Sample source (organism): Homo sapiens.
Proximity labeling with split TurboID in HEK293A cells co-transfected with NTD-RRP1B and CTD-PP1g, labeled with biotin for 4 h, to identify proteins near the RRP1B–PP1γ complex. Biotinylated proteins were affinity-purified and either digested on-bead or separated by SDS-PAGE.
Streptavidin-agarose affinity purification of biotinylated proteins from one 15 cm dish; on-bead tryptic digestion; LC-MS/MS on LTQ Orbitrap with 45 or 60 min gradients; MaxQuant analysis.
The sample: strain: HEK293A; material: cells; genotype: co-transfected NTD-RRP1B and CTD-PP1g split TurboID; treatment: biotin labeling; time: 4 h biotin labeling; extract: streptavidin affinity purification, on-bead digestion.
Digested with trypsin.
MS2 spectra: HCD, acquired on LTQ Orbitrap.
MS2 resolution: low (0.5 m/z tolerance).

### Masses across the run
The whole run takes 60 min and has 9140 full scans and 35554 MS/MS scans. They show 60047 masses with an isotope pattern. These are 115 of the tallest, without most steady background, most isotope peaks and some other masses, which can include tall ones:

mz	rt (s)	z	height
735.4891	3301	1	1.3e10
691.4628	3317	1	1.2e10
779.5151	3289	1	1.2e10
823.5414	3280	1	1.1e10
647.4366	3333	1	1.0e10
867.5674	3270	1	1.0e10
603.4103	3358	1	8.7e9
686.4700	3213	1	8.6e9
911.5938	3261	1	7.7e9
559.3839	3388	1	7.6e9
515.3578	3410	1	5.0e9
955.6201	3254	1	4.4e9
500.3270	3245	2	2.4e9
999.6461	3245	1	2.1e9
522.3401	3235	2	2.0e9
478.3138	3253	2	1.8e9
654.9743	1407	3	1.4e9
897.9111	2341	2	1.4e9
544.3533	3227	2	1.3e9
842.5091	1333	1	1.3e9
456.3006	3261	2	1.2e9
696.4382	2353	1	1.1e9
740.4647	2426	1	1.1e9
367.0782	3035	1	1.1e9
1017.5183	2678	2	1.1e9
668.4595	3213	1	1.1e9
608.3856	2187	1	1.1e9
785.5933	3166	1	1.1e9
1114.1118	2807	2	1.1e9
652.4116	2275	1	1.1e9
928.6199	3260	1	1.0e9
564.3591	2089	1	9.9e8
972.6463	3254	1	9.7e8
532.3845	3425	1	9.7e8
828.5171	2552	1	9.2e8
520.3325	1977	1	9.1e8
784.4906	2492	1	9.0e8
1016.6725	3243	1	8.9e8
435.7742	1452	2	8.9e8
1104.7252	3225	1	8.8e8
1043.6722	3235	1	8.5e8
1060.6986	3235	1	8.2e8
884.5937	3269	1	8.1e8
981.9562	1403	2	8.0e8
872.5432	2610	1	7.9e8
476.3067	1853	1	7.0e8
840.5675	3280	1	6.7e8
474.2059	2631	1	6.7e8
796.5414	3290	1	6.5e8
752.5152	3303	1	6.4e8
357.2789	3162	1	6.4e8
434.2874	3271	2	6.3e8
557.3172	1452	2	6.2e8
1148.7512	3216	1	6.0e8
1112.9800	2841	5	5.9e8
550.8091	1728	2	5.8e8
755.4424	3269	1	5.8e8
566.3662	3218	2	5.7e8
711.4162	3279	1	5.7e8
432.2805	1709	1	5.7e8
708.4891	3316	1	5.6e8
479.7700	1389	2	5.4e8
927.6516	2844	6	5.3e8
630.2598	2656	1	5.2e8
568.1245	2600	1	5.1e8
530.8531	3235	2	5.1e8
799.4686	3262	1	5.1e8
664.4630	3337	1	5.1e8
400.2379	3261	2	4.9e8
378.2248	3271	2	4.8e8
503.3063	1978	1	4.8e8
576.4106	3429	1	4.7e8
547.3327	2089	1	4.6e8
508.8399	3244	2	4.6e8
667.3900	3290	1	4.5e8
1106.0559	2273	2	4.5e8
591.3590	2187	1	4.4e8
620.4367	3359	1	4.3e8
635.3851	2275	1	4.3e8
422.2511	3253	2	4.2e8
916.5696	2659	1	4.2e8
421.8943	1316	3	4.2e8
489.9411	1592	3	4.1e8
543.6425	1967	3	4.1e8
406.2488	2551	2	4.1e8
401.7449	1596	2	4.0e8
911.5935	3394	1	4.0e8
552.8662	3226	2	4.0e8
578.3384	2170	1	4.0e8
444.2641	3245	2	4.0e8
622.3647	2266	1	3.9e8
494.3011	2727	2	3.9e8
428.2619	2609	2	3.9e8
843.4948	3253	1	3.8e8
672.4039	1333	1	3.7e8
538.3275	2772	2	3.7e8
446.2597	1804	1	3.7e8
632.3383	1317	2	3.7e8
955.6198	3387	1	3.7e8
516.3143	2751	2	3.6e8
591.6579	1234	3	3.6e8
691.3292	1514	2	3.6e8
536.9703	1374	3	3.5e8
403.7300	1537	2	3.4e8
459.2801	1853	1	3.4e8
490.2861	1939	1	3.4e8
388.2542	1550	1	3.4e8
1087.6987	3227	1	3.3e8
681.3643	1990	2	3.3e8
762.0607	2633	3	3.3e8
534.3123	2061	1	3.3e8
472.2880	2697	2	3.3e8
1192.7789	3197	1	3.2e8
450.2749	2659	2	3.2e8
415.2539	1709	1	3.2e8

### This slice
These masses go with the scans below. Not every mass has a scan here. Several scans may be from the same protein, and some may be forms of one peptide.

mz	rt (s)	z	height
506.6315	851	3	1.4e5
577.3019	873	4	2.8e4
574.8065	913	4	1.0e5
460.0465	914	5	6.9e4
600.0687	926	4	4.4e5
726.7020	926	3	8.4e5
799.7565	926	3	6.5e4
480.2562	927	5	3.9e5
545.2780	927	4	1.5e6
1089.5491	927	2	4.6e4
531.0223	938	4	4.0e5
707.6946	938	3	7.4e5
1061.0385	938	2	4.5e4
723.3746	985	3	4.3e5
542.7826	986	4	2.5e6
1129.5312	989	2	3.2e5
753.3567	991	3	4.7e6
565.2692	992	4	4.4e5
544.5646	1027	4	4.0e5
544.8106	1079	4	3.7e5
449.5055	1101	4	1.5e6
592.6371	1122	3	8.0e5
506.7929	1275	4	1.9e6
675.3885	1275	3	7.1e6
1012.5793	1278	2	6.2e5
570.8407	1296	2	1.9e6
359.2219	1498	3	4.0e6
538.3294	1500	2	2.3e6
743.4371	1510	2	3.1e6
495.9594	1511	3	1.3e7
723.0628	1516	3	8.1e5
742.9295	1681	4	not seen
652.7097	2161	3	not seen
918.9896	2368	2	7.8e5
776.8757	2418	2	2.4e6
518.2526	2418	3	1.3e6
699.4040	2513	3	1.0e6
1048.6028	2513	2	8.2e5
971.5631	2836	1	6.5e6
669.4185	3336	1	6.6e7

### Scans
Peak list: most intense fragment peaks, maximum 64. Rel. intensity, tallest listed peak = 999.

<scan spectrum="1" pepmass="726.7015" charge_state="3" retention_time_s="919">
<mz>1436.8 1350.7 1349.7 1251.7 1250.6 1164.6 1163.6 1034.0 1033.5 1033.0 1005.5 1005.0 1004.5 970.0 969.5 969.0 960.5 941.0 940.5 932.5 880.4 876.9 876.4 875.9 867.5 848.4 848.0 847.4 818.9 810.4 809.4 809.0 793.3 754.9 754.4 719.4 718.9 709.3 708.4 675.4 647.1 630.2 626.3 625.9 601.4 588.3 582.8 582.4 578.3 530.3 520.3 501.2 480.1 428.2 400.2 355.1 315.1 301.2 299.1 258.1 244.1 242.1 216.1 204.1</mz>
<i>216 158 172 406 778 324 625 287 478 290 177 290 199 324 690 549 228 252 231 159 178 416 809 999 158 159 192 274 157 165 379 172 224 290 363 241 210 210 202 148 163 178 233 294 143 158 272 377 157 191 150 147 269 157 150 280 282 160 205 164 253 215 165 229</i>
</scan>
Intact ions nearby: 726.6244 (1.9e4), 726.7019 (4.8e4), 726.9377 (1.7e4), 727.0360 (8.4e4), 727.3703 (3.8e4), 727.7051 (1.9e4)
Proposed peptides: {"LGAGEGGEASVSPEKTSTTSKGK": "99%"}
Source protein: Treacle protein (TCOF1, Q13428)
Marked peaks: 204.1 is y2 | 520.3 is y5 | 708.4 is y7 | 809.4 is y8 | 1163.6 is y11 | 582.4 is y11 2+ | 1250.6 is y12 | 625.9 is y12 2+ | 1349.7 is y13 | 675.4 is y13 2+ | 1436.8 is y14 | 718.9 is y14 2+ | 754.4 is y15 2+ | 818.9 is y16 2+ | 847.4 is y17 2+ | 875.9 is y18 2+ | 940.5 is y19 2+ | 969.5 is y20 2+ | 1005.0 is y21 2+ | 1033.5 is y22 2+ | 242.1 is b3 | 299.1 is b4 | 428.2 is b5 | 880.4 is b19 2+ | 315.1 is y3-NH3 | 400.2 is a5 | 810.4 is y8 M+1 | 1164.6 is y11 M+1 | 1251.7 is y12 M+1 | 1350.7 is y13 M+1

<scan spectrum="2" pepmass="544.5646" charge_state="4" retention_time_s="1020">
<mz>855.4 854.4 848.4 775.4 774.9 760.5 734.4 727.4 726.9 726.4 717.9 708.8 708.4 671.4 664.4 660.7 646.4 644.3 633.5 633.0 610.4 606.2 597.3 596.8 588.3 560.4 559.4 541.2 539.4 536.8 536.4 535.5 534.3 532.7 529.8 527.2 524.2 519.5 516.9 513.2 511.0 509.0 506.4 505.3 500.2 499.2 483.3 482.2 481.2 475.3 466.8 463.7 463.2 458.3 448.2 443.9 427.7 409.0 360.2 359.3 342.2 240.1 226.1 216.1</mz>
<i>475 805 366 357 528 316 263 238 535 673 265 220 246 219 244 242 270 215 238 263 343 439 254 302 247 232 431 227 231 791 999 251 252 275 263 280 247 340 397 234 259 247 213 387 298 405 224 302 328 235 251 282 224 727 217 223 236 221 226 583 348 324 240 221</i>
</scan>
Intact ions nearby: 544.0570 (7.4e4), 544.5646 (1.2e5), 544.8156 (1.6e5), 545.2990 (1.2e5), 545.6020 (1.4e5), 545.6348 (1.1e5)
Proposed peptides: {"SPSKVKPPVRNPQNSTVLAR": "99%"}
Source protein: Treacle protein (TCOF1, Q13428)
Marked peaks: 359.3 is y3 | 458.3 is y4 | 559.4 is y5 | 646.4 is y6 | 760.5 is y7 | 726.4 is y13 2+ | 774.9 is y14 2+ | 499.2 is b5 | 708.4 is b13 2+ | 481.2 is b5-H2O | 610.4 is b6-NH3 | 644.3 is b12 2+ or b18 3+

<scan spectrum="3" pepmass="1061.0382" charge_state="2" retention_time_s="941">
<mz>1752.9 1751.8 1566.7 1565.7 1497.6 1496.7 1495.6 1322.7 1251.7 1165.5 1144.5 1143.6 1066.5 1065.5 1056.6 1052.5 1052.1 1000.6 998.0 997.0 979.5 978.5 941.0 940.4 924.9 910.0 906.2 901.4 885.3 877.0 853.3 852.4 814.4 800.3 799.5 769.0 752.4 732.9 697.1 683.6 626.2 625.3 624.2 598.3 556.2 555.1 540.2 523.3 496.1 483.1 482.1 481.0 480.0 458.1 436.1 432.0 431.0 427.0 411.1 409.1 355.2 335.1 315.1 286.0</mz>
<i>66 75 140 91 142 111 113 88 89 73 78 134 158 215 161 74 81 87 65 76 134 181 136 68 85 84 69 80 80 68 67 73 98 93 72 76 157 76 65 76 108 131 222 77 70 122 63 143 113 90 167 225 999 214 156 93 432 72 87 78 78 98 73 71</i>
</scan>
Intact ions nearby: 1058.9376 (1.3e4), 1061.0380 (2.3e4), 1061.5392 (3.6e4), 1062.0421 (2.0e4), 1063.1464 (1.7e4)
Proposed peptides: {"KLGAGEGGEASVSPEKTSTTSK": "99%"}
Source protein: Treacle protein (TCOF1, Q13428)
Marked peaks: 335.1 is y3 | 436.1 is y4 | 523.3 is y5 | 624.2 is y6 | 752.4 is y7 | 978.5 is y9 | 1065.5 is y10 | 1251.7 is y12 | 1322.7 is y13 | 1565.7 is y16 | 1751.8 is y18 | 997.0 is y21 2+ | 799.5 is b9 | 1056.6 is b12 | 1143.6 is b13 | 1497.6 is b16 | 409.1 is b5-H2O | 852.4 is b10-H2O | 1052.1 is p-H2O 2+ | 979.5 is y9 M+1 | 1066.5 is y10 M+1 | 1144.5 is b13 M+1 | 1752.9 is y18 M+1

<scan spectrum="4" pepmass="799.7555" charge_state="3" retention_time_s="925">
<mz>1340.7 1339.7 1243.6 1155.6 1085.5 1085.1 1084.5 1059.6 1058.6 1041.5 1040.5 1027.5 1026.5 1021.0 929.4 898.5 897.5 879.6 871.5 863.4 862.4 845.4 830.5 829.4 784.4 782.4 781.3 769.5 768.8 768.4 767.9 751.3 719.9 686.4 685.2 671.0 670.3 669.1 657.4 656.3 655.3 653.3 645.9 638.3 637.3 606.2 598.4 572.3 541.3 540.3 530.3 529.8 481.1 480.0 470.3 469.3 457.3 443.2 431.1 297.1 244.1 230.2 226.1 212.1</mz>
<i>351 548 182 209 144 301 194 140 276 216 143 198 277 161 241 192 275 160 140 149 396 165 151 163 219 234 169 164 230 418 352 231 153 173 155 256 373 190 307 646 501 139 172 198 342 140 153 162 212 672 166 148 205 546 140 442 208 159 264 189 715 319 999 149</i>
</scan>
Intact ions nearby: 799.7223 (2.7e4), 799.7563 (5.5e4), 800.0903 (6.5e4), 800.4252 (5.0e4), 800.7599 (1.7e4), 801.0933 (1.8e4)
Proposed peptides: {"TKKVTKNEEPSEEEIDAPKPK": "99%"}
Source protein: Nucleolar RNA helicase 2 (DDX21, Q9NR30)
Marked peaks: 244.1 is y2 | 469.3 is y4 | 540.3 is y5 | 655.3 is y6 | 768.4 is y7 | 897.5 is y8 | 1026.5 is y9 | 1339.7 is y12 | 670.3 is y12 2+ | 1021.0 is y18 2+ | 1084.5 is y19 2+ | 230.2 is b2 | 457.3 is b4 | 1058.6 is b9 | 529.8 is b9 2+ | 226.1 is y2-H2O | 879.6 is y8-H2O | 212.1 is b2-H2O | 782.4 is b7-H2O | 1040.5 is b9-H2O | 1041.5 is b9-NH3 | 686.4 is b6 or b12 2+ | 929.4 is b8 or b16 2+ | 1155.6 is y10 or b10 | 470.3 is y4 M+1 | 898.5 is y8 M+1 | 1027.5 is y9 M+1 | 1059.6 is b9 M+1 | 1340.7 is y12 M+1

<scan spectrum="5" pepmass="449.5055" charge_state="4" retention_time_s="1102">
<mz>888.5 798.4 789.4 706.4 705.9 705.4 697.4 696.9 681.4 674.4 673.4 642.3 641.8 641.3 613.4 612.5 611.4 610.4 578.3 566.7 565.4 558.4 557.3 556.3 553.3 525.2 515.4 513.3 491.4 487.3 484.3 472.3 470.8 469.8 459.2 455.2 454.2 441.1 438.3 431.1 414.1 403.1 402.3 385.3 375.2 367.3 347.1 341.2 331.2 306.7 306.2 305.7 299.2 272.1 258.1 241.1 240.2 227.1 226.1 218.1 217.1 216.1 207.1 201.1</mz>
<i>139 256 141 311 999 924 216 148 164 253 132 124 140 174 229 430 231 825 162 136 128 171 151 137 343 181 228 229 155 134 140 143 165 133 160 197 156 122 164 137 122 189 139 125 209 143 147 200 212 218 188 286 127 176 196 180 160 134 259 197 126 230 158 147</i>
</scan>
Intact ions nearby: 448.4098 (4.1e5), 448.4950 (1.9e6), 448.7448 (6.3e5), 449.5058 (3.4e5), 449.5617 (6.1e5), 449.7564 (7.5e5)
Proposed peptides: {"AVSKPSRPDMNPIRVK": "99%"}
Source protein: Cap-specific mRNA (nucleoside-2'-O-)-methyltransferase 1 (CMTR1, Q8N1G2)
Marked peaks: 402.3 is y3 | 515.4 is y4 | 612.5 is y5 | 705.9 is y12 2+ | 258.1 is b3 | 469.8 is b9 2+ | 697.4 is b13 2+ | 240.2 is b3-H2O | 553.3 is b6-NH3

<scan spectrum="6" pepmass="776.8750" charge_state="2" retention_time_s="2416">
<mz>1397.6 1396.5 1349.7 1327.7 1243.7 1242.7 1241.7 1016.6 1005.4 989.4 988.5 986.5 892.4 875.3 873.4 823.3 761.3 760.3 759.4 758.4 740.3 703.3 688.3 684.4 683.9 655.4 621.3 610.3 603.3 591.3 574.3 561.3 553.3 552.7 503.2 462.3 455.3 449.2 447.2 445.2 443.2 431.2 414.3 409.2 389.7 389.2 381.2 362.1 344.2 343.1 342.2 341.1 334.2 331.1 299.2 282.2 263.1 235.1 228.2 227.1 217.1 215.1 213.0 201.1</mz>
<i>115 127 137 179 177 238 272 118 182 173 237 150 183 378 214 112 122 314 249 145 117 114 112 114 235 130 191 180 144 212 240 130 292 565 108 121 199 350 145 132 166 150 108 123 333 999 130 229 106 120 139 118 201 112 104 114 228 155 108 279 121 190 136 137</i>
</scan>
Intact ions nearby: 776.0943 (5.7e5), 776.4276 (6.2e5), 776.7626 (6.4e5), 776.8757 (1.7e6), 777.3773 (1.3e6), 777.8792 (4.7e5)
Proposed peptides: {"SVFDVLDGEEMRR": "99%"}
Source protein: Cap-specific mRNA (nucleoside-2'-O-)-methyltransferase 1 (CMTR1, Q8N1G2)
Marked peaks: 331.1 is y2 | 462.3 is y3 | 591.3 is y4 | 389.2 is y6 2+ | 892.4 is y7 | 1005.4 is y8 | 503.2 is y8 2+ | 552.7 is y9 2+ | 610.3 is y10 2+ | 683.9 is y11 2+ | 334.2 is b3 | 449.2 is b4 | 445.2 is y3-NH3 | 574.3 is y4-NH3 | 703.3 is y5-NH3 | 760.3 is y6-NH3 | 431.2 is b4-H2O | 758.4 is b7-H2O | 761.3 is y6-NH3 M+1

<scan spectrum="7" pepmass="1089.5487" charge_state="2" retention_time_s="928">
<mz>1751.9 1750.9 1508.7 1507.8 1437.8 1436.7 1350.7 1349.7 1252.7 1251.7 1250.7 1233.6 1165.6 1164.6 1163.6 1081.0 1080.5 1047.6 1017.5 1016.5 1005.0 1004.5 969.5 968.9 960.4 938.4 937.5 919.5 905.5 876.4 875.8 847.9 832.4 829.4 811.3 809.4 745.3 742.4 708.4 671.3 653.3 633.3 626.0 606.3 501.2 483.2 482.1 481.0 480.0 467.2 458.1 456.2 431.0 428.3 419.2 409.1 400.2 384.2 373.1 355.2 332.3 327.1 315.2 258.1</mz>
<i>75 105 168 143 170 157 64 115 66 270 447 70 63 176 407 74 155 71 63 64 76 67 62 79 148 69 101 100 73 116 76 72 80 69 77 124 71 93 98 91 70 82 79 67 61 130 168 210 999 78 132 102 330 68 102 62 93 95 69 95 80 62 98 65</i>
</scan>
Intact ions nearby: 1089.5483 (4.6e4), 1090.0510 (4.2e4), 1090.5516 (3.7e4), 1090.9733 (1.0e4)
Same neutral mass as scan 1, at another charge and at about the same time. The peaks in common include that scan's y8, y11, y12, y12 2+, y13, y14, y17 2+ and y18 2+.
Proposed peptides: {"LGAGEGGEASVSPEKTSTTSKGK": "99%"}
Source protein: Treacle protein (TCOF1, Q13428)
Marked peaks: 332.3 is y3 | 419.2 is y4 | 708.4 is y7 | 809.4 is y8 | 937.5 is y9 | 1163.6 is y11 | 1250.7 is y12 | 626.0 is y12 2+ | 1349.7 is y13 | 1436.7 is y14 | 1507.8 is y15 | 847.9 is y17 2+ | 1750.9 is y18 | 876.4 is y18 2+ | 968.9 is y20 2+ | 1004.5 is y21 2+ | 428.3 is b5 | 671.3 is b8 | 742.4 is b9 | 829.4 is b10 | 1016.5 is b22 2+ | 315.2 is y3-NH3 | 919.5 is y9-H2O | 1233.6 is y12-NH3 | 467.2 is b6-H2O | 653.3 is b8-H2O | 811.3 is b10-H2O | 400.2 is a5 | 1080.5 is p-H2O 2+ | 938.4 is y9 M+1 | 1164.6 is y11 M+1 | 1251.7 is y12 M+1 | 1350.7 is y13 M+1 | 1437.8 is y14 M+1 | 1751.9 is y18 M+1

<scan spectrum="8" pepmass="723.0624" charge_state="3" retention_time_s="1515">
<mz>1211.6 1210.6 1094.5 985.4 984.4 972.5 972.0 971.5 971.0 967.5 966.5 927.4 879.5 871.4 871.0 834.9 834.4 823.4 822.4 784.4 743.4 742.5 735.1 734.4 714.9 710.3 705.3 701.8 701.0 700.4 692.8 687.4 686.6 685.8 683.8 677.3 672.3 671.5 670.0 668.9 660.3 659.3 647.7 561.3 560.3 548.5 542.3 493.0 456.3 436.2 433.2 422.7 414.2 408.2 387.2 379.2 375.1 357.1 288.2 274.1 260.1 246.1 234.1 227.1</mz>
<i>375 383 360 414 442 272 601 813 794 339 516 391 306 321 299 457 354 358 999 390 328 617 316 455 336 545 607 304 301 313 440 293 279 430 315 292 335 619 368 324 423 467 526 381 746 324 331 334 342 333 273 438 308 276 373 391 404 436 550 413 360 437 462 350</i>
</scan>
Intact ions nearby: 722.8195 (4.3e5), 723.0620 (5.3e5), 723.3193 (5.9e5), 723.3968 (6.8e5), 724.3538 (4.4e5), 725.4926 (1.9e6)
Proposed peptides: {"LLSDATVEKDESHAGKVVLR": "99%"}
Source protein: Protein FAM50A (FAM50A, Q14320)
Marked peaks: 288.2 is y2 | 387.2 is y3 | 671.5 is y6 | 742.5 is y7 | 879.5 is y8 | 966.5 is y9 | 548.5 is y10 2+ | 1210.6 is y11 | 670.0 is y12 2+ | 734.4 is y13 2+ | 784.4 is y14 2+ | 834.9 is y15 2+ | 927.4 is y17 2+ | 971.5 is y18 2+ | 227.1 is b2 | 700.4 is b7 | 743.4 is y7 M+1 | 967.5 is y9 M+1

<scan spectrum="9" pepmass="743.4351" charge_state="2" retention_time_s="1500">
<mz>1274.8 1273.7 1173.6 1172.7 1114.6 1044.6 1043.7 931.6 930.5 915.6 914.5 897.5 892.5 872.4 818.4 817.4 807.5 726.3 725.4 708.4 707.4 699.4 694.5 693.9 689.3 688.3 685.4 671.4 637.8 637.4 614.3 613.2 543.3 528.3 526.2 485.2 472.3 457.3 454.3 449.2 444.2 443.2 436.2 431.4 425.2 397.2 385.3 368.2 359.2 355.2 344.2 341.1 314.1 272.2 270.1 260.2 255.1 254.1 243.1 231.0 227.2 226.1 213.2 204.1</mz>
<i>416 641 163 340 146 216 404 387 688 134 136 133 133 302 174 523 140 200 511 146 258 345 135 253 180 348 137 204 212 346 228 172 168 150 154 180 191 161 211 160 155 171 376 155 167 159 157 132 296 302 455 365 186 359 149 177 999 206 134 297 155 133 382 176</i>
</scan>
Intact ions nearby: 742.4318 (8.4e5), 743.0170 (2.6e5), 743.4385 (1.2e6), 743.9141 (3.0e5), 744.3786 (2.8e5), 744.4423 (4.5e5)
Proposed peptides: {"VLTELLEQERKK": "99%"}
Source protein: Treacle protein (TCOF1, Q13428)
Marked peaks: 431.4 is y3 | 688.3 is y5 | 817.4 is y6 | 930.5 is y7 | 1043.7 is y8 | 1172.7 is y9 | 1273.7 is y10 | 637.4 is y10 2+ | 693.9 is y11 2+ | 213.2 is b2 | 314.1 is b3 | 443.2 is b4 | 671.4 is y5-NH3 | 425.2 is b4-H2O | 528.3 is a5 | 689.3 is y5 M+1 | 818.4 is y6 M+1 | 931.6 is y7 M+1 | 1044.6 is y8 M+1 | 1173.6 is y9 M+1 | 1274.8 is y10 M+1

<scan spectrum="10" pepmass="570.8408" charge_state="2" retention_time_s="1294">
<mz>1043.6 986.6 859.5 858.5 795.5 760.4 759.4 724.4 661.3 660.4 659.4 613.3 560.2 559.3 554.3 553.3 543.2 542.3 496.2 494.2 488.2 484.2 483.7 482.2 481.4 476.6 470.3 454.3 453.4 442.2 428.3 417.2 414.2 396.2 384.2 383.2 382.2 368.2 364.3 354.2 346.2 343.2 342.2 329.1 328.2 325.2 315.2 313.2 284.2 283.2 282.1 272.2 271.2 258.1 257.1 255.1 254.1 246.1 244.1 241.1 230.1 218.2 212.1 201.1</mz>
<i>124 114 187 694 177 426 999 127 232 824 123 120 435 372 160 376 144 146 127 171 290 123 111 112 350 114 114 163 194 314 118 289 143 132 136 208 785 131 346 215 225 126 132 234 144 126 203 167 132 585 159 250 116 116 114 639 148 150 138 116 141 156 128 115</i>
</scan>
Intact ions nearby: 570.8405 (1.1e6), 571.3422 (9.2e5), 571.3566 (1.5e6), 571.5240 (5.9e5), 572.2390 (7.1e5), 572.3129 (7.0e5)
Proposed peptides: {"PGKVVTAAAQAK": "99%"}
Source protein: Treacle protein (TCOF1, Q13428)
Marked peaks: 218.2 is y2 | 346.2 is y3 | 417.2 is y4 | 488.2 is y5 | 559.3 is y6 | 660.4 is y7 | 759.4 is y8 | 858.5 is y9 | 986.6 is y10 | 1043.6 is y11 | 283.2 is b3 | 382.2 is b4 | 481.4 is b5 | 724.4 is b8 | 795.5 is b9 | 201.1 is y2-NH3 | 328.2 is y3-H2O | 470.3 is y5-H2O | 542.3 is y6-NH3 | 364.3 is b4-H2O | 255.1 is a3 | 453.4 is a5 or b10-H2O 2+ | 383.2 is b4 M+1 | 482.2 is b5 M+1 | 661.3 is y7 M+1 | 760.4 is y8 M+1 | 859.5 is y9 M+1

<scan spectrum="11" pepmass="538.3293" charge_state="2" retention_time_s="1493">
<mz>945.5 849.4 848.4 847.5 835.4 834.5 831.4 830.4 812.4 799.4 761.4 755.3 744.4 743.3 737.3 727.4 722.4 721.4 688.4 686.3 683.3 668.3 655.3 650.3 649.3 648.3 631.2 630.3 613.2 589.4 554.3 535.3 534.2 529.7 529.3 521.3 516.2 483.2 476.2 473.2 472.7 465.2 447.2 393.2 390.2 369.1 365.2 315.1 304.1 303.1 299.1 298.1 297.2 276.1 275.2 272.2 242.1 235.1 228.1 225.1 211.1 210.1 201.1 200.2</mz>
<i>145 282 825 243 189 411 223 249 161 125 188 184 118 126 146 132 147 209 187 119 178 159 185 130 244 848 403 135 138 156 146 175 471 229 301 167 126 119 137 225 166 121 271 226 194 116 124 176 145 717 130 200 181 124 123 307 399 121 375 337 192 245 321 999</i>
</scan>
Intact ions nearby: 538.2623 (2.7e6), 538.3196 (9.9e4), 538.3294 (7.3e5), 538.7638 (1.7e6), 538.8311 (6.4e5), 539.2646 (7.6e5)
Proposed peptides: {"IQLAEKFVK": "99%"}
Source protein: Cap-specific mRNA (nucleoside-2'-O-)-methyltransferase 1 (CMTR1, Q8N1G2)
Marked peaks: 393.2 is y3 | 521.3 is y4 | 650.3 is y5 | 721.4 is y6 | 834.5 is y7 | 242.1 is b2 | 683.3 is b6 | 830.4 is b7 | 228.1 is y2-H2O | 945.5 is y8-NH3 | 225.1 is b2-NH3 | 812.4 is b7-H2O | 529.3 is p-H2O 2+ | 835.4 is y7 M+1

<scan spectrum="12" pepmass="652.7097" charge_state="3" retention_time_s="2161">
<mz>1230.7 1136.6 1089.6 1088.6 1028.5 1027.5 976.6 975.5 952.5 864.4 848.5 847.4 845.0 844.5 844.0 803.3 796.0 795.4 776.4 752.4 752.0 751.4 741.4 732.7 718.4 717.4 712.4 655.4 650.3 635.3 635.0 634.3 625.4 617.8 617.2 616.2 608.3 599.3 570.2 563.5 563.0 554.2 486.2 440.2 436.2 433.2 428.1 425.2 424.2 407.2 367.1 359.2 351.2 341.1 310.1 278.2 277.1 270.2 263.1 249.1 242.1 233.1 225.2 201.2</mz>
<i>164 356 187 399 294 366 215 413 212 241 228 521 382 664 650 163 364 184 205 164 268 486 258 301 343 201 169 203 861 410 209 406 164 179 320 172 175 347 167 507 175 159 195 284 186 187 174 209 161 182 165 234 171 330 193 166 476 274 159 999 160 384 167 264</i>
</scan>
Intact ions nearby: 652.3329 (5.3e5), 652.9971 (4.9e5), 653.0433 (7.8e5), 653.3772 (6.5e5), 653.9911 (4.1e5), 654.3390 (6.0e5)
Proposed peptides: {"IGVPSATEIIKASSKDAIR": "99%"}
Source protein: Nucleolar RNA helicase 2 (DDX21, Q9NR30)
Marked peaks: 359.2 is y3 | 776.4 is y7 | 847.4 is y8 | 424.2 is y8 2+ | 975.5 is y9 | 1088.6 is y10 | 752.0 is y14 2+ | 795.4 is y15 2+ | 844.0 is y16 2+ | 270.2 is b3 | 367.1 is b4 | 634.3 is b13 2+ | 341.1 is y3-H2O | 436.2 is b5-H2O | 608.3 is b7-H2O | 625.4 is b13-H2O 2+ | 242.1 is a3 | 848.5 is y8 M+1 | 976.6 is y9 M+1 | 1089.6 is y10 M+1

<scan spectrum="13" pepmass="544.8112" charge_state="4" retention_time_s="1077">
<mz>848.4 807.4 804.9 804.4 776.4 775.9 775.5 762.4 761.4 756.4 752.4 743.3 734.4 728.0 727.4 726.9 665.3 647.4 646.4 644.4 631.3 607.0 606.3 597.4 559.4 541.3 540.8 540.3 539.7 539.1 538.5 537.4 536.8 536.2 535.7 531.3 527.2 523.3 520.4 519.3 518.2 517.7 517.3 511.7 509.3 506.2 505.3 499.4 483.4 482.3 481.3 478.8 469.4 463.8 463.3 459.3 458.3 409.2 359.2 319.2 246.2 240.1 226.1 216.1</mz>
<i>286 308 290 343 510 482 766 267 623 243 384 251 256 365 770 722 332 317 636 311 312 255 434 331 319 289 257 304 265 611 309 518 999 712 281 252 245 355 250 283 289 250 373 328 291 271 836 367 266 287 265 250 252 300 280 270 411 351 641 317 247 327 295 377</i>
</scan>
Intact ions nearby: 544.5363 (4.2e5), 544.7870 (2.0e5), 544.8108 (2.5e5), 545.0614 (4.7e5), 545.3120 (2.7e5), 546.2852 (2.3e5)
Relative to scan 2, this peptide measures about 0.99 Da heavier. Shared peaks include that scan's b5, y3, y4, y5 and y6.
Proposed peptides: {"SPSKVKPPVRNPQN(deam)STVLAR": "90%"}
Source protein: Treacle protein (TCOF1, Q13428)
Marked peaks: 246.2 is y2 | 359.2 is y3 | 458.3 is y4 | 559.4 is y5 | 646.4 is y6 | 761.4 is y7 | 726.9 is y13 2+ | 775.5 is y14 2+ | 499.4 is b5 | 539.1 is b10 2+ | 644.4 is b12 2+ | 481.3 is b5-H2O | 647.4 is y6 M+1 | 762.4 is y7 M+1

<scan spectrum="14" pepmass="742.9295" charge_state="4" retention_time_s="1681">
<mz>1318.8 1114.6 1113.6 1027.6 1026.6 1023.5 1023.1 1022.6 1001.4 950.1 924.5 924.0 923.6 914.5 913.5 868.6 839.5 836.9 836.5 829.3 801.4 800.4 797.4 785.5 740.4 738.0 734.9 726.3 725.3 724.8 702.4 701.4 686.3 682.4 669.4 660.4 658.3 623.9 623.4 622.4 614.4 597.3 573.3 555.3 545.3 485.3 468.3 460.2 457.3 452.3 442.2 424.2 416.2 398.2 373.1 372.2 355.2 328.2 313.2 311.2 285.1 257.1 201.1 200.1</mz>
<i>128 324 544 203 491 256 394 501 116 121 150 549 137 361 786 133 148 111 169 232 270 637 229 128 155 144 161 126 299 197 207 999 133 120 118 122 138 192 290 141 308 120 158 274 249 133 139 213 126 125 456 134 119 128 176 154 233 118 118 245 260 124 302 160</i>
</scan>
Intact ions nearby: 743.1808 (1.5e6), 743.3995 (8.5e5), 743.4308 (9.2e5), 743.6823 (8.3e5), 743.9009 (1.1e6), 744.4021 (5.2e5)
Proposed peptides: {"SLGNILQAKPTSSPAKGPPQKAGPVAVQVK": "90%"}
Source protein: Treacle protein (TCOF1, Q13428)
Marked peaks: 740.4 is y7 | 868.6 is y9 | 1318.8 is y13 | 836.5 is y17 2+ | 924.0 is y19 2+ | 201.1 is b2 | 372.2 is b4 | 485.3 is b5 | 701.4 is b21 3+ | 355.2 is b4-NH3 | 468.3 is b5-NH3 | 457.3 is a5 | 797.4 is y8 or b8 | 1022.6 is b10 or y21 2+

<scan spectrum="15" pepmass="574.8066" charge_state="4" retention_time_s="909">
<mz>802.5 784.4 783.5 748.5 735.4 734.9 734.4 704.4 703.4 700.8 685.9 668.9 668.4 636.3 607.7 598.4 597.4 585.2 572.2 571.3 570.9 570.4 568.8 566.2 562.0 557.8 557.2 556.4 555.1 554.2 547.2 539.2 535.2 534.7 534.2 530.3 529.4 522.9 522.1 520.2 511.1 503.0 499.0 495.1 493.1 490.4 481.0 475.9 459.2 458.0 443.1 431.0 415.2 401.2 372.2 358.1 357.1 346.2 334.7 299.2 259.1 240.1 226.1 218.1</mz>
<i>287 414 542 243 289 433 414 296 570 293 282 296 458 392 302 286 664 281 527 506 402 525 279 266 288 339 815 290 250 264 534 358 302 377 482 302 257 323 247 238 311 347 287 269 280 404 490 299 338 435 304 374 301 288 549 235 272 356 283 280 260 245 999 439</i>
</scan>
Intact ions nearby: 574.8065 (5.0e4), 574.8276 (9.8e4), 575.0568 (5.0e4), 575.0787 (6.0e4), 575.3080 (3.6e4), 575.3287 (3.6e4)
Proposed peptides: {"KVTKNEEPSEEEIDAPKPKK": "99%"}
Source protein: Nucleolar RNA helicase 2 (DDX21, Q9NR30)
Marked peaks: 372.2 is y3 | 597.4 is y5 | 299.2 is y5 2+ | 668.4 is y6 | 334.7 is y6 2+ | 783.5 is y7 | 685.9 is y12 2+ | 734.9 is y13 2+ | 415.2 is b7 2+ | 572.2 is b10 2+ | 636.3 is b11 2+ | 700.8 is b12 2+ | 748.5 is b13-H2O 2+ | 570.4 is p-H2O 4+ | 598.4 is y5 M+1

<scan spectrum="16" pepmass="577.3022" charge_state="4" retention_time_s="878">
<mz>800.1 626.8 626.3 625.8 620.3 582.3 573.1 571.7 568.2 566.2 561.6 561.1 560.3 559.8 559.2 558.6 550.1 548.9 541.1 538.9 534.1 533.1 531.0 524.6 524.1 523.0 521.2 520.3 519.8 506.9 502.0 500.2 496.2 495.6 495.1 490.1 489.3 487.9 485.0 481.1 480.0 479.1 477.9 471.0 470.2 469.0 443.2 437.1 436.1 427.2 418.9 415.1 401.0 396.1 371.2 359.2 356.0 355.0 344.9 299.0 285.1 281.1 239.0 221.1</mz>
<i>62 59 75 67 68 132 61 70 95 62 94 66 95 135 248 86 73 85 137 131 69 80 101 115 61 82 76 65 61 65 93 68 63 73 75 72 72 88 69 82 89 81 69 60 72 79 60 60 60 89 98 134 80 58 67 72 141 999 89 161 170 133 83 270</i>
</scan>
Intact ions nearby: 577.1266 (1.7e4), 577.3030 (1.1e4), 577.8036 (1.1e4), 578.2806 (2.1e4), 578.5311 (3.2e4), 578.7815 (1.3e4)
Relative to scan 1, the neutral mass is about 128.10 Da heavier. Shared peaks include scan 1's y5, y11 2+ and y12 2+. Shifted by that mass: scan 1's b4 to 427.2 (b5 here).
Proposed peptides: {"KLGAGEGGEASVSPEKTSTTSKGK": "95%"}
Source protein: Treacle protein (TCOF1, Q13428)
Marked peaks: 418.9 is y4 | 520.3 is y5 | 355.0 is y7 2+ | 582.3 is y11 2+ | 625.8 is y12 2+ | 299.0 is b3 | 427.2 is b5 | 479.1 is b11 2+ | 401.0 is y4-H2O | 281.1 is b3-H2O

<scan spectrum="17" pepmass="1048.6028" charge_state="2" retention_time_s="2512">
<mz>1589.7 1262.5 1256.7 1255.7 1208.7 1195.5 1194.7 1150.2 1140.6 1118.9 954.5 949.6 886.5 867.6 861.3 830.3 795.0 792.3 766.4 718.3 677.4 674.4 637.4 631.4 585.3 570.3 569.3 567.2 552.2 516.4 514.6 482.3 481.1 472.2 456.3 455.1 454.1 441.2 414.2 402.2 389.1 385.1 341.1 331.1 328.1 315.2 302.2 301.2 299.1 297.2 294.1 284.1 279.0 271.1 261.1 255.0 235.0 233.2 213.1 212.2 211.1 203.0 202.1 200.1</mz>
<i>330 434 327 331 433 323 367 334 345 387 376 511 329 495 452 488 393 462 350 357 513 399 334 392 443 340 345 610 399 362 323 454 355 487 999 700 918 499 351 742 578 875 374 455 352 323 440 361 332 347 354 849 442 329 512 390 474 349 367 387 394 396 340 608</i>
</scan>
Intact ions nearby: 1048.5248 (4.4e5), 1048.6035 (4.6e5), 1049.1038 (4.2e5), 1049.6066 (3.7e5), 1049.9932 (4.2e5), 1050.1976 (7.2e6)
Proposed peptides: {"TTVVAQLKQLQAETEPIVK": "90%"}
Source protein: Eukaryotic translation initiation factor 3 subunit E (EIF3E, P60228)
Marked peaks: 456.3 is y4 | 585.3 is y5 | 886.5 is y8 | 1255.7 is y11 | 203.0 is b2 | 302.2 is b3 | 472.2 is b5 | 284.1 is b3-H2O | 1256.7 is y11 M+1

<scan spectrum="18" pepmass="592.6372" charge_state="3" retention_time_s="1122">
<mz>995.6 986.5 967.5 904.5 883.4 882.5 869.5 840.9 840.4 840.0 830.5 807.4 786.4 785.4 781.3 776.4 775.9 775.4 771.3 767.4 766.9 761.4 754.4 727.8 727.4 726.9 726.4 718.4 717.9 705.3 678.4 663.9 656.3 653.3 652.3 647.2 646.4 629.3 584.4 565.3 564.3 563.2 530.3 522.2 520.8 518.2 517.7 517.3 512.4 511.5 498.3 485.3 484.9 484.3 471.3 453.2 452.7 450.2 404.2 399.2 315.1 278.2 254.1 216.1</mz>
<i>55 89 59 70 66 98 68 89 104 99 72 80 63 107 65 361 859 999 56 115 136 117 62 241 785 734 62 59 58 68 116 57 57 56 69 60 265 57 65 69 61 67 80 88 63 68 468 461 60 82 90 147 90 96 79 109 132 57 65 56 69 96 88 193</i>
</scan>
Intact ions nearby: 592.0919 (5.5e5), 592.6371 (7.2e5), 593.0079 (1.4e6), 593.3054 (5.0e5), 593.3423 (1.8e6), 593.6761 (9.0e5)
Proposed peptides: {"PGKLRSDAGLESDTAMK": "90%"}
Source protein: Nucleolar RNA helicase 2 (DDX21, Q9NR30)
Marked peaks: 278.2 is y2 | 450.2 is y4 | 565.3 is y5 | 652.3 is y6 | 781.3 is y7 | 840.4 is y16 2+ | 754.4 is b7 | 882.5 is b9 | 995.6 is b10 | 498.3 is b10 2+ | 663.9 is b13 2+ | 883.4 is b9 M+1

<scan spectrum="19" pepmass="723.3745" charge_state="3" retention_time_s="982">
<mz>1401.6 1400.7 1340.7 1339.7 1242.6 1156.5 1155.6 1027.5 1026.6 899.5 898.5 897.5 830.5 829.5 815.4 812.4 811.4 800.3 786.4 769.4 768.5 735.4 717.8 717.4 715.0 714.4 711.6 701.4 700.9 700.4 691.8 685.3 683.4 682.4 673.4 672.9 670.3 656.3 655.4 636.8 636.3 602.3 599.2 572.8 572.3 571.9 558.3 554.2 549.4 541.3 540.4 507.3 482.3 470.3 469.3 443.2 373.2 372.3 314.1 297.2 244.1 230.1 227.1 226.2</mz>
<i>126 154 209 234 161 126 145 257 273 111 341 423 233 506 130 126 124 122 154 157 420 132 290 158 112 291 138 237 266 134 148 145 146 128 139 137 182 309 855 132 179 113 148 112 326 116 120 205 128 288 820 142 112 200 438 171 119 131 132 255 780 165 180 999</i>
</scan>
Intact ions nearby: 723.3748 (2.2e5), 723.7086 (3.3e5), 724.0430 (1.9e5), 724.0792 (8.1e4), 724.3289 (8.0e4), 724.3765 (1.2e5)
Against scan 15, the neutral mass is about 128.10 Da lighter. Recurring here: scan 15's b10 2+, b11 2+ and b12 2+. Shifted by that mass: scan 15's y3 to 244.1 (y2 here), y5 to 469.3 (y4 here), y6 to 540.4 (y5 here), y7 to 655.4 (y6 here).
Proposed peptides: {"KVTKNEEPSEEEIDAPKPK": "99%"}
Source protein: Nucleolar RNA helicase 2 (DDX21, Q9NR30)
Marked peaks: 244.1 is y2 | 372.3 is y3 | 469.3 is y4 | 540.4 is y5 | 655.4 is y6 | 768.5 is y7 | 897.5 is y8 | 1026.6 is y9 | 1155.6 is y10 | 1242.6 is y11 | 1339.7 is y12 | 670.3 is y12 2+ | 700.4 is b6 | 829.5 is b7 | 507.3 is b9 2+ | 572.3 is b10 2+ | 636.3 is b11 2+ | 1400.7 is b12 | 700.9 is b12 2+ | 226.2 is y2-H2O | 682.4 is b6-H2O | 683.4 is b6-NH3 | 811.4 is b7-H2O | 812.4 is b7-NH3 | 691.8 is b12-H2O 2+ | 717.4 is p-H2O 3+ | 541.3 is y5 M+1 | 656.3 is y6 M+1 | 769.4 is y7 M+1 | 830.5 is b7 M+1 | 1156.5 is y10 M+1 | 1340.7 is y12 M+1 | 1401.6 is b12 M+1

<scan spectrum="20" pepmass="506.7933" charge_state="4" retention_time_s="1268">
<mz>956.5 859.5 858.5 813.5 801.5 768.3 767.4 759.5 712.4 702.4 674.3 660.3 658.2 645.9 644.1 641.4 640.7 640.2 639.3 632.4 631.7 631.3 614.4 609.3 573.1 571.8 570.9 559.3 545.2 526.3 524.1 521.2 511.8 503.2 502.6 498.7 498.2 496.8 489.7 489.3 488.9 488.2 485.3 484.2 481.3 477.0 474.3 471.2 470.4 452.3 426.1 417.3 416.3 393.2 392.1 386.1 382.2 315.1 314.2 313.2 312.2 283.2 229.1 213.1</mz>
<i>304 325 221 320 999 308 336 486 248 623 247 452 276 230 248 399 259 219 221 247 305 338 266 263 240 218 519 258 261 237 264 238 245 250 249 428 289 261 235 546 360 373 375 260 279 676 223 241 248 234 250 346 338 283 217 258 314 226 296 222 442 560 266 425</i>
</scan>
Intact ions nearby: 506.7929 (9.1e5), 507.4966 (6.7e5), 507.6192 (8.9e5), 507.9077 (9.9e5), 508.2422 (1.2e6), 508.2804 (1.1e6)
Compared with scan 10, this peptide measures about 883.48 Da heavier. Shared peaks include scan 10's y4, y5, y6, y7, y8 and y9.
Proposed peptides: {"APSAKGTISAPGKVVTAAAQAK": "90%"}
Source protein: Treacle protein (TCOF1, Q13428)
Marked peaks: 417.3 is y4 | 488.2 is y5 | 559.3 is y6 | 660.3 is y7 | 759.5 is y8 | 858.5 is y9 | 570.9 is y12 2+ | 813.5 is b9 | 502.6 is p-H2O 4+

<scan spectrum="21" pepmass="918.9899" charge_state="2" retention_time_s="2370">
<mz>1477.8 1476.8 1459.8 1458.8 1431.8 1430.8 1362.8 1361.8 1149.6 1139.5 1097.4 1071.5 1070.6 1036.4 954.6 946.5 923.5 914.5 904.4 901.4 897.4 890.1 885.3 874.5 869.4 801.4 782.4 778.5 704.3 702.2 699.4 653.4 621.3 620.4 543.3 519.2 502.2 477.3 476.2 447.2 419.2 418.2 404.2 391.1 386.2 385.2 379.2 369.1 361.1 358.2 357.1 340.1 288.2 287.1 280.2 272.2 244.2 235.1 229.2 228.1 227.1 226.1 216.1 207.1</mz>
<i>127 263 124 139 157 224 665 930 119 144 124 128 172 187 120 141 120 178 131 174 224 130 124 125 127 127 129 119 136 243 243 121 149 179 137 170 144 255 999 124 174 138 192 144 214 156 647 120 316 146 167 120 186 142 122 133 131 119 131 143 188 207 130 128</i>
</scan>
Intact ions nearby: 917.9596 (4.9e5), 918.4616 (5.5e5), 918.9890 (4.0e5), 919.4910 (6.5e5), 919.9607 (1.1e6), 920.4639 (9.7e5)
Proposed peptides: {"GFRN(deam)GSFGVLVATNVAAR": "90%"}
Source protein: Nucleolar RNA helicase 2 (DDX21, Q9NR30)
Marked peaks: 801.4 is y8 | 914.5 is y9 | 1070.6 is y11 | 1361.8 is y14 | 1476.8 is y15 | 361.1 is b3 | 476.2 is b4 | 620.4 is b6 | 923.5 is b9 | 1036.4 is b10 | 1458.8 is y15-H2O | 477.3 is b4 M+1 | 1071.5 is y11 M+1 | 1362.8 is y14 M+1 | 1459.8 is y15-H2O M+1 | 1477.8 is y15 M+1

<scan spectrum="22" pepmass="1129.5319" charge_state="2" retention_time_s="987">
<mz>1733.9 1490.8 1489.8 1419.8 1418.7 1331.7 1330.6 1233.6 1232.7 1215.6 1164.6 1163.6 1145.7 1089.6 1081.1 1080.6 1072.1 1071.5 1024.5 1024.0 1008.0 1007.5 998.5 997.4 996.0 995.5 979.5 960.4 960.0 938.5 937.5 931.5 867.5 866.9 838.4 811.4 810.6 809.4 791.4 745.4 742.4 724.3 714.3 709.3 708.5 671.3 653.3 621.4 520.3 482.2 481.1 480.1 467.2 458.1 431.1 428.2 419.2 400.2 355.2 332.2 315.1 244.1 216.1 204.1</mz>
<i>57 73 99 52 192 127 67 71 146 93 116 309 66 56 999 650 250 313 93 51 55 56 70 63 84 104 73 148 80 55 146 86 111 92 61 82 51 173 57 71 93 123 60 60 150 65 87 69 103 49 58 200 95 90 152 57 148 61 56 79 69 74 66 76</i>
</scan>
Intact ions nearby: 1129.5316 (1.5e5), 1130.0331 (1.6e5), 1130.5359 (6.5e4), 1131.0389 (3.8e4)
Against scan 7, this peptide measures about 79.97 Da heavier. The peaks in common include that scan's b8, b9, y3, y4, y7, y8, y9 and y11. Moved by the same mass: that scan's y12 to 1330.6.
Proposed peptides: {"LGAGEGGEASVS(ph)PEKTSTTSKGK": "98%"}
Source protein: Treacle protein (TCOF1, Q13428)
Marked peaks: 204.1 is y2 | 332.2 is y3 | 419.2 is y4 | 520.3 is y5 | 621.4 is y6 | 708.5 is y7 | 809.4 is y8 | 937.5 is y9 | 1163.6 is y11 | 1330.6 is y12 | 428.2 is b5 | 671.3 is b8 | 742.4 is b9 | 791.4 is y8-H2O | 1145.7 is y11-H2O | 1232.7 is y12-H3PO4 | 1331.7 is y13-H3PO4 | 1418.7 is y14-H3PO4 | 1489.8 is y15-H3PO4 | 745.4 is y15-H3PO4 2+ | 838.4 is y17-H3PO4 2+ | 866.9 is y18-H3PO4 2+ | 931.5 is y19-H3PO4 2+ | 960.4 is y20-H3PO4 2+ | 995.5 is y21-H3PO4 2+ | 1024.5 is y22-H3PO4 2+ | 467.2 is b6-H2O | 653.3 is b8-H2O | 724.3 is b9-H2O | 811.4 is b10-H2O | 997.4 is b12-H3PO4 | 1007.5 is b22-H3PO4 2+ | 400.2 is a5 | 714.3 is a9 | 1080.6 is p-H3PO4 2+ | 709.3 is y7 M+1 | 810.6 is y8 M+1 | 938.5 is y9 M+1 | 1164.6 is y11 M+1 | 1233.6 is y12-H3PO4 M+1 | 1419.8 is y14-H3PO4 M+1 | 1490.8 is y15-H3PO4 M+1

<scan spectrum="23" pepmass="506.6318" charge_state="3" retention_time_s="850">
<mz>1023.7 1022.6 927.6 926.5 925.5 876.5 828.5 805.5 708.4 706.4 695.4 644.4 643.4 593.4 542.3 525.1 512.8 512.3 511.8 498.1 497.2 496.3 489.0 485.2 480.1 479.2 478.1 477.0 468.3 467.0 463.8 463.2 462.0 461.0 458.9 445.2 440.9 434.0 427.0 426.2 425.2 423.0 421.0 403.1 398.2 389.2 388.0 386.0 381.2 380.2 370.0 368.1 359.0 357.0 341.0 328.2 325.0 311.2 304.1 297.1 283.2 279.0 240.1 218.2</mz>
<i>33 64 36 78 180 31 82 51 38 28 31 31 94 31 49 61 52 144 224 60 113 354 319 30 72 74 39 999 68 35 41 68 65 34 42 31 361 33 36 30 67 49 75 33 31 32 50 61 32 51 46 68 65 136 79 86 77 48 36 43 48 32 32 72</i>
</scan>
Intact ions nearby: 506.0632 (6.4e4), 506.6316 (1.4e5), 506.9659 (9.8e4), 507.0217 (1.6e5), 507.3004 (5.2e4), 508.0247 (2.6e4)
Proposed peptides: {"KGAAPAPPGKTGPAVAK": "99%"}
Source protein: Treacle protein (TCOF1, Q13428)
Marked peaks: 218.2 is y2 | 485.2 is y5 | 542.3 is y6 | 643.4 is y7 | 828.5 is y9 | 925.5 is y10 | 463.2 is y10 2+ | 1022.6 is y11 | 511.8 is y11 2+ | 695.4 is y16 2+ | 328.2 is b4 | 425.2 is b5 | 496.3 is b6 | 593.4 is b7 | 489.0 is b11 2+ | 240.1 is b3-NH3 | 311.2 is b4-NH3 | 497.2 is b6 M+1 | 644.4 is y7 M+1 | 926.5 is y10 M+1 | 1023.7 is y11 M+1

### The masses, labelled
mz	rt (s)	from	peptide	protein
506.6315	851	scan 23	KGAAPAPPGKTGPAVAK	TCOF1
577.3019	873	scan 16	KLGAGEGGEASVSPEKTSTTSKGK	TCOF1
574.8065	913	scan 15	KVTKNEEPSEEEIDAPKPKK	DDX21
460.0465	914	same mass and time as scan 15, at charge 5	KVTKNEEPSEEEIDAPKPKK	DDX21
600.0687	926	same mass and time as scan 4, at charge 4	TKKVTKNEEPSEEEIDAPKPK	DDX21
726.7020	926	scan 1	LGAGEGGEASVSPEKTSTTSKGK	TCOF1
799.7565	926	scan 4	TKKVTKNEEPSEEEIDAPKPK	DDX21
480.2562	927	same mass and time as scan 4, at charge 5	TKKVTKNEEPSEEEIDAPKPK	DDX21
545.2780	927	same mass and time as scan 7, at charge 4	LGAGEGGEASVSPEKTSTTSKGK	TCOF1
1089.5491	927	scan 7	LGAGEGGEASVSPEKTSTTSKGK	TCOF1
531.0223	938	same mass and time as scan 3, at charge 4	KLGAGEGGEASVSPEKTSTTSK	TCOF1
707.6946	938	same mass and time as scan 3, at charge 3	KLGAGEGGEASVSPEKTSTTSK	TCOF1
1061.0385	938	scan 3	KLGAGEGGEASVSPEKTSTTSK	TCOF1
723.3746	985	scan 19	KVTKNEEPSEEEIDAPKPK	DDX21
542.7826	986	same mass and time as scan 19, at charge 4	KVTKNEEPSEEEIDAPKPK	DDX21
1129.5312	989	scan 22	LGAGEGGEASVS(ph)PEKTSTTSKGK	TCOF1
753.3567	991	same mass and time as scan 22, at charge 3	LGAGEGGEASVS(ph)PEKTSTTSKGK	TCOF1
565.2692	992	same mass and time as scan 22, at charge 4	LGAGEGGEASVS(ph)PEKTSTTSKGK	TCOF1
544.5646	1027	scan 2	SPSKVKPPVRNPQNSTVLAR	TCOF1
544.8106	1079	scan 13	SPSKVKPPVRNPQN(deam)STVLAR	TCOF1
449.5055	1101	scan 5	AVSKPSRPDMNPIRVK	CMTR1
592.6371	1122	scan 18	PGKLRSDAGLESDTAMK	DDX21
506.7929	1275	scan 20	APSAKGTISAPGKVVTAAAQAK	TCOF1
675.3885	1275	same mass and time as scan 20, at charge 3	APSAKGTISAPGKVVTAAAQAK	TCOF1
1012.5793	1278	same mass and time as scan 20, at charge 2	APSAKGTISAPGKVVTAAAQAK	TCOF1
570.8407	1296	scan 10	PGKVVTAAAQAK	TCOF1
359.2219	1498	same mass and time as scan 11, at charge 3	IQLAEKFVK	CMTR1
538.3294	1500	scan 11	IQLAEKFVK	CMTR1
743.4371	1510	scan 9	VLTELLEQERKK	TCOF1
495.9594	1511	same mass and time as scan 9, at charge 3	VLTELLEQERKK	TCOF1
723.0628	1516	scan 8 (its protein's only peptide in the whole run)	LLSDATVEKDESHAGKVVLR	FAM50A (rests on one peptide)
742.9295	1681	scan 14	SLGNILQAKPTSSPAKGPPQKAGPVAVQVK	TCOF1
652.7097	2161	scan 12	IGVPSATEIIKASSKDAIR	DDX21
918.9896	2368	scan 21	GFRN(deam)GSFGVLVATNVAAR	DDX21
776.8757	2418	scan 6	SVFDVLDGEEMRR	CMTR1
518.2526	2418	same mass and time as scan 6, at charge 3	SVFDVLDGEEMRR	CMTR1
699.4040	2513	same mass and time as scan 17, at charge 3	TTVVAQLKQLQAETEPIVK	EIF3E
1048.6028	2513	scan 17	TTVVAQLKQLQAETEPIVK	EIF3E
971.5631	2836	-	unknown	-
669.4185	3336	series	likely a PEG-type polymer or detergent, one of a series 44.026 Da apart in neutral mass	-

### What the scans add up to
- Scans 1, 2, 3, 7, 9, 10, 13, 14, 16, 20, 22 and 23: 9 peptides of Treacle protein (TCOF1, Q13428). These scans cover residues 384-400, 571-600, 799-820, 823-842, 1318-1329 and 1366-1389 of its 1488 residues.
- Scans 4, 12, 15, 18, 19 and 21: 6 peptides of Nucleolar RNA helicase 2 (DDX21, Q9NR30). These scans cover residues 2-18, 111-132, 482-499 and 563-581 of its 783 residues.
- Scans 5, 6 and 11: 3 peptides of Cap-specific mRNA (nucleoside-2'-O-)-methyltransferase 1 (CMTR1, Q8N1G2). These scans cover residues 204-216 and 680-704 of its 835 residues.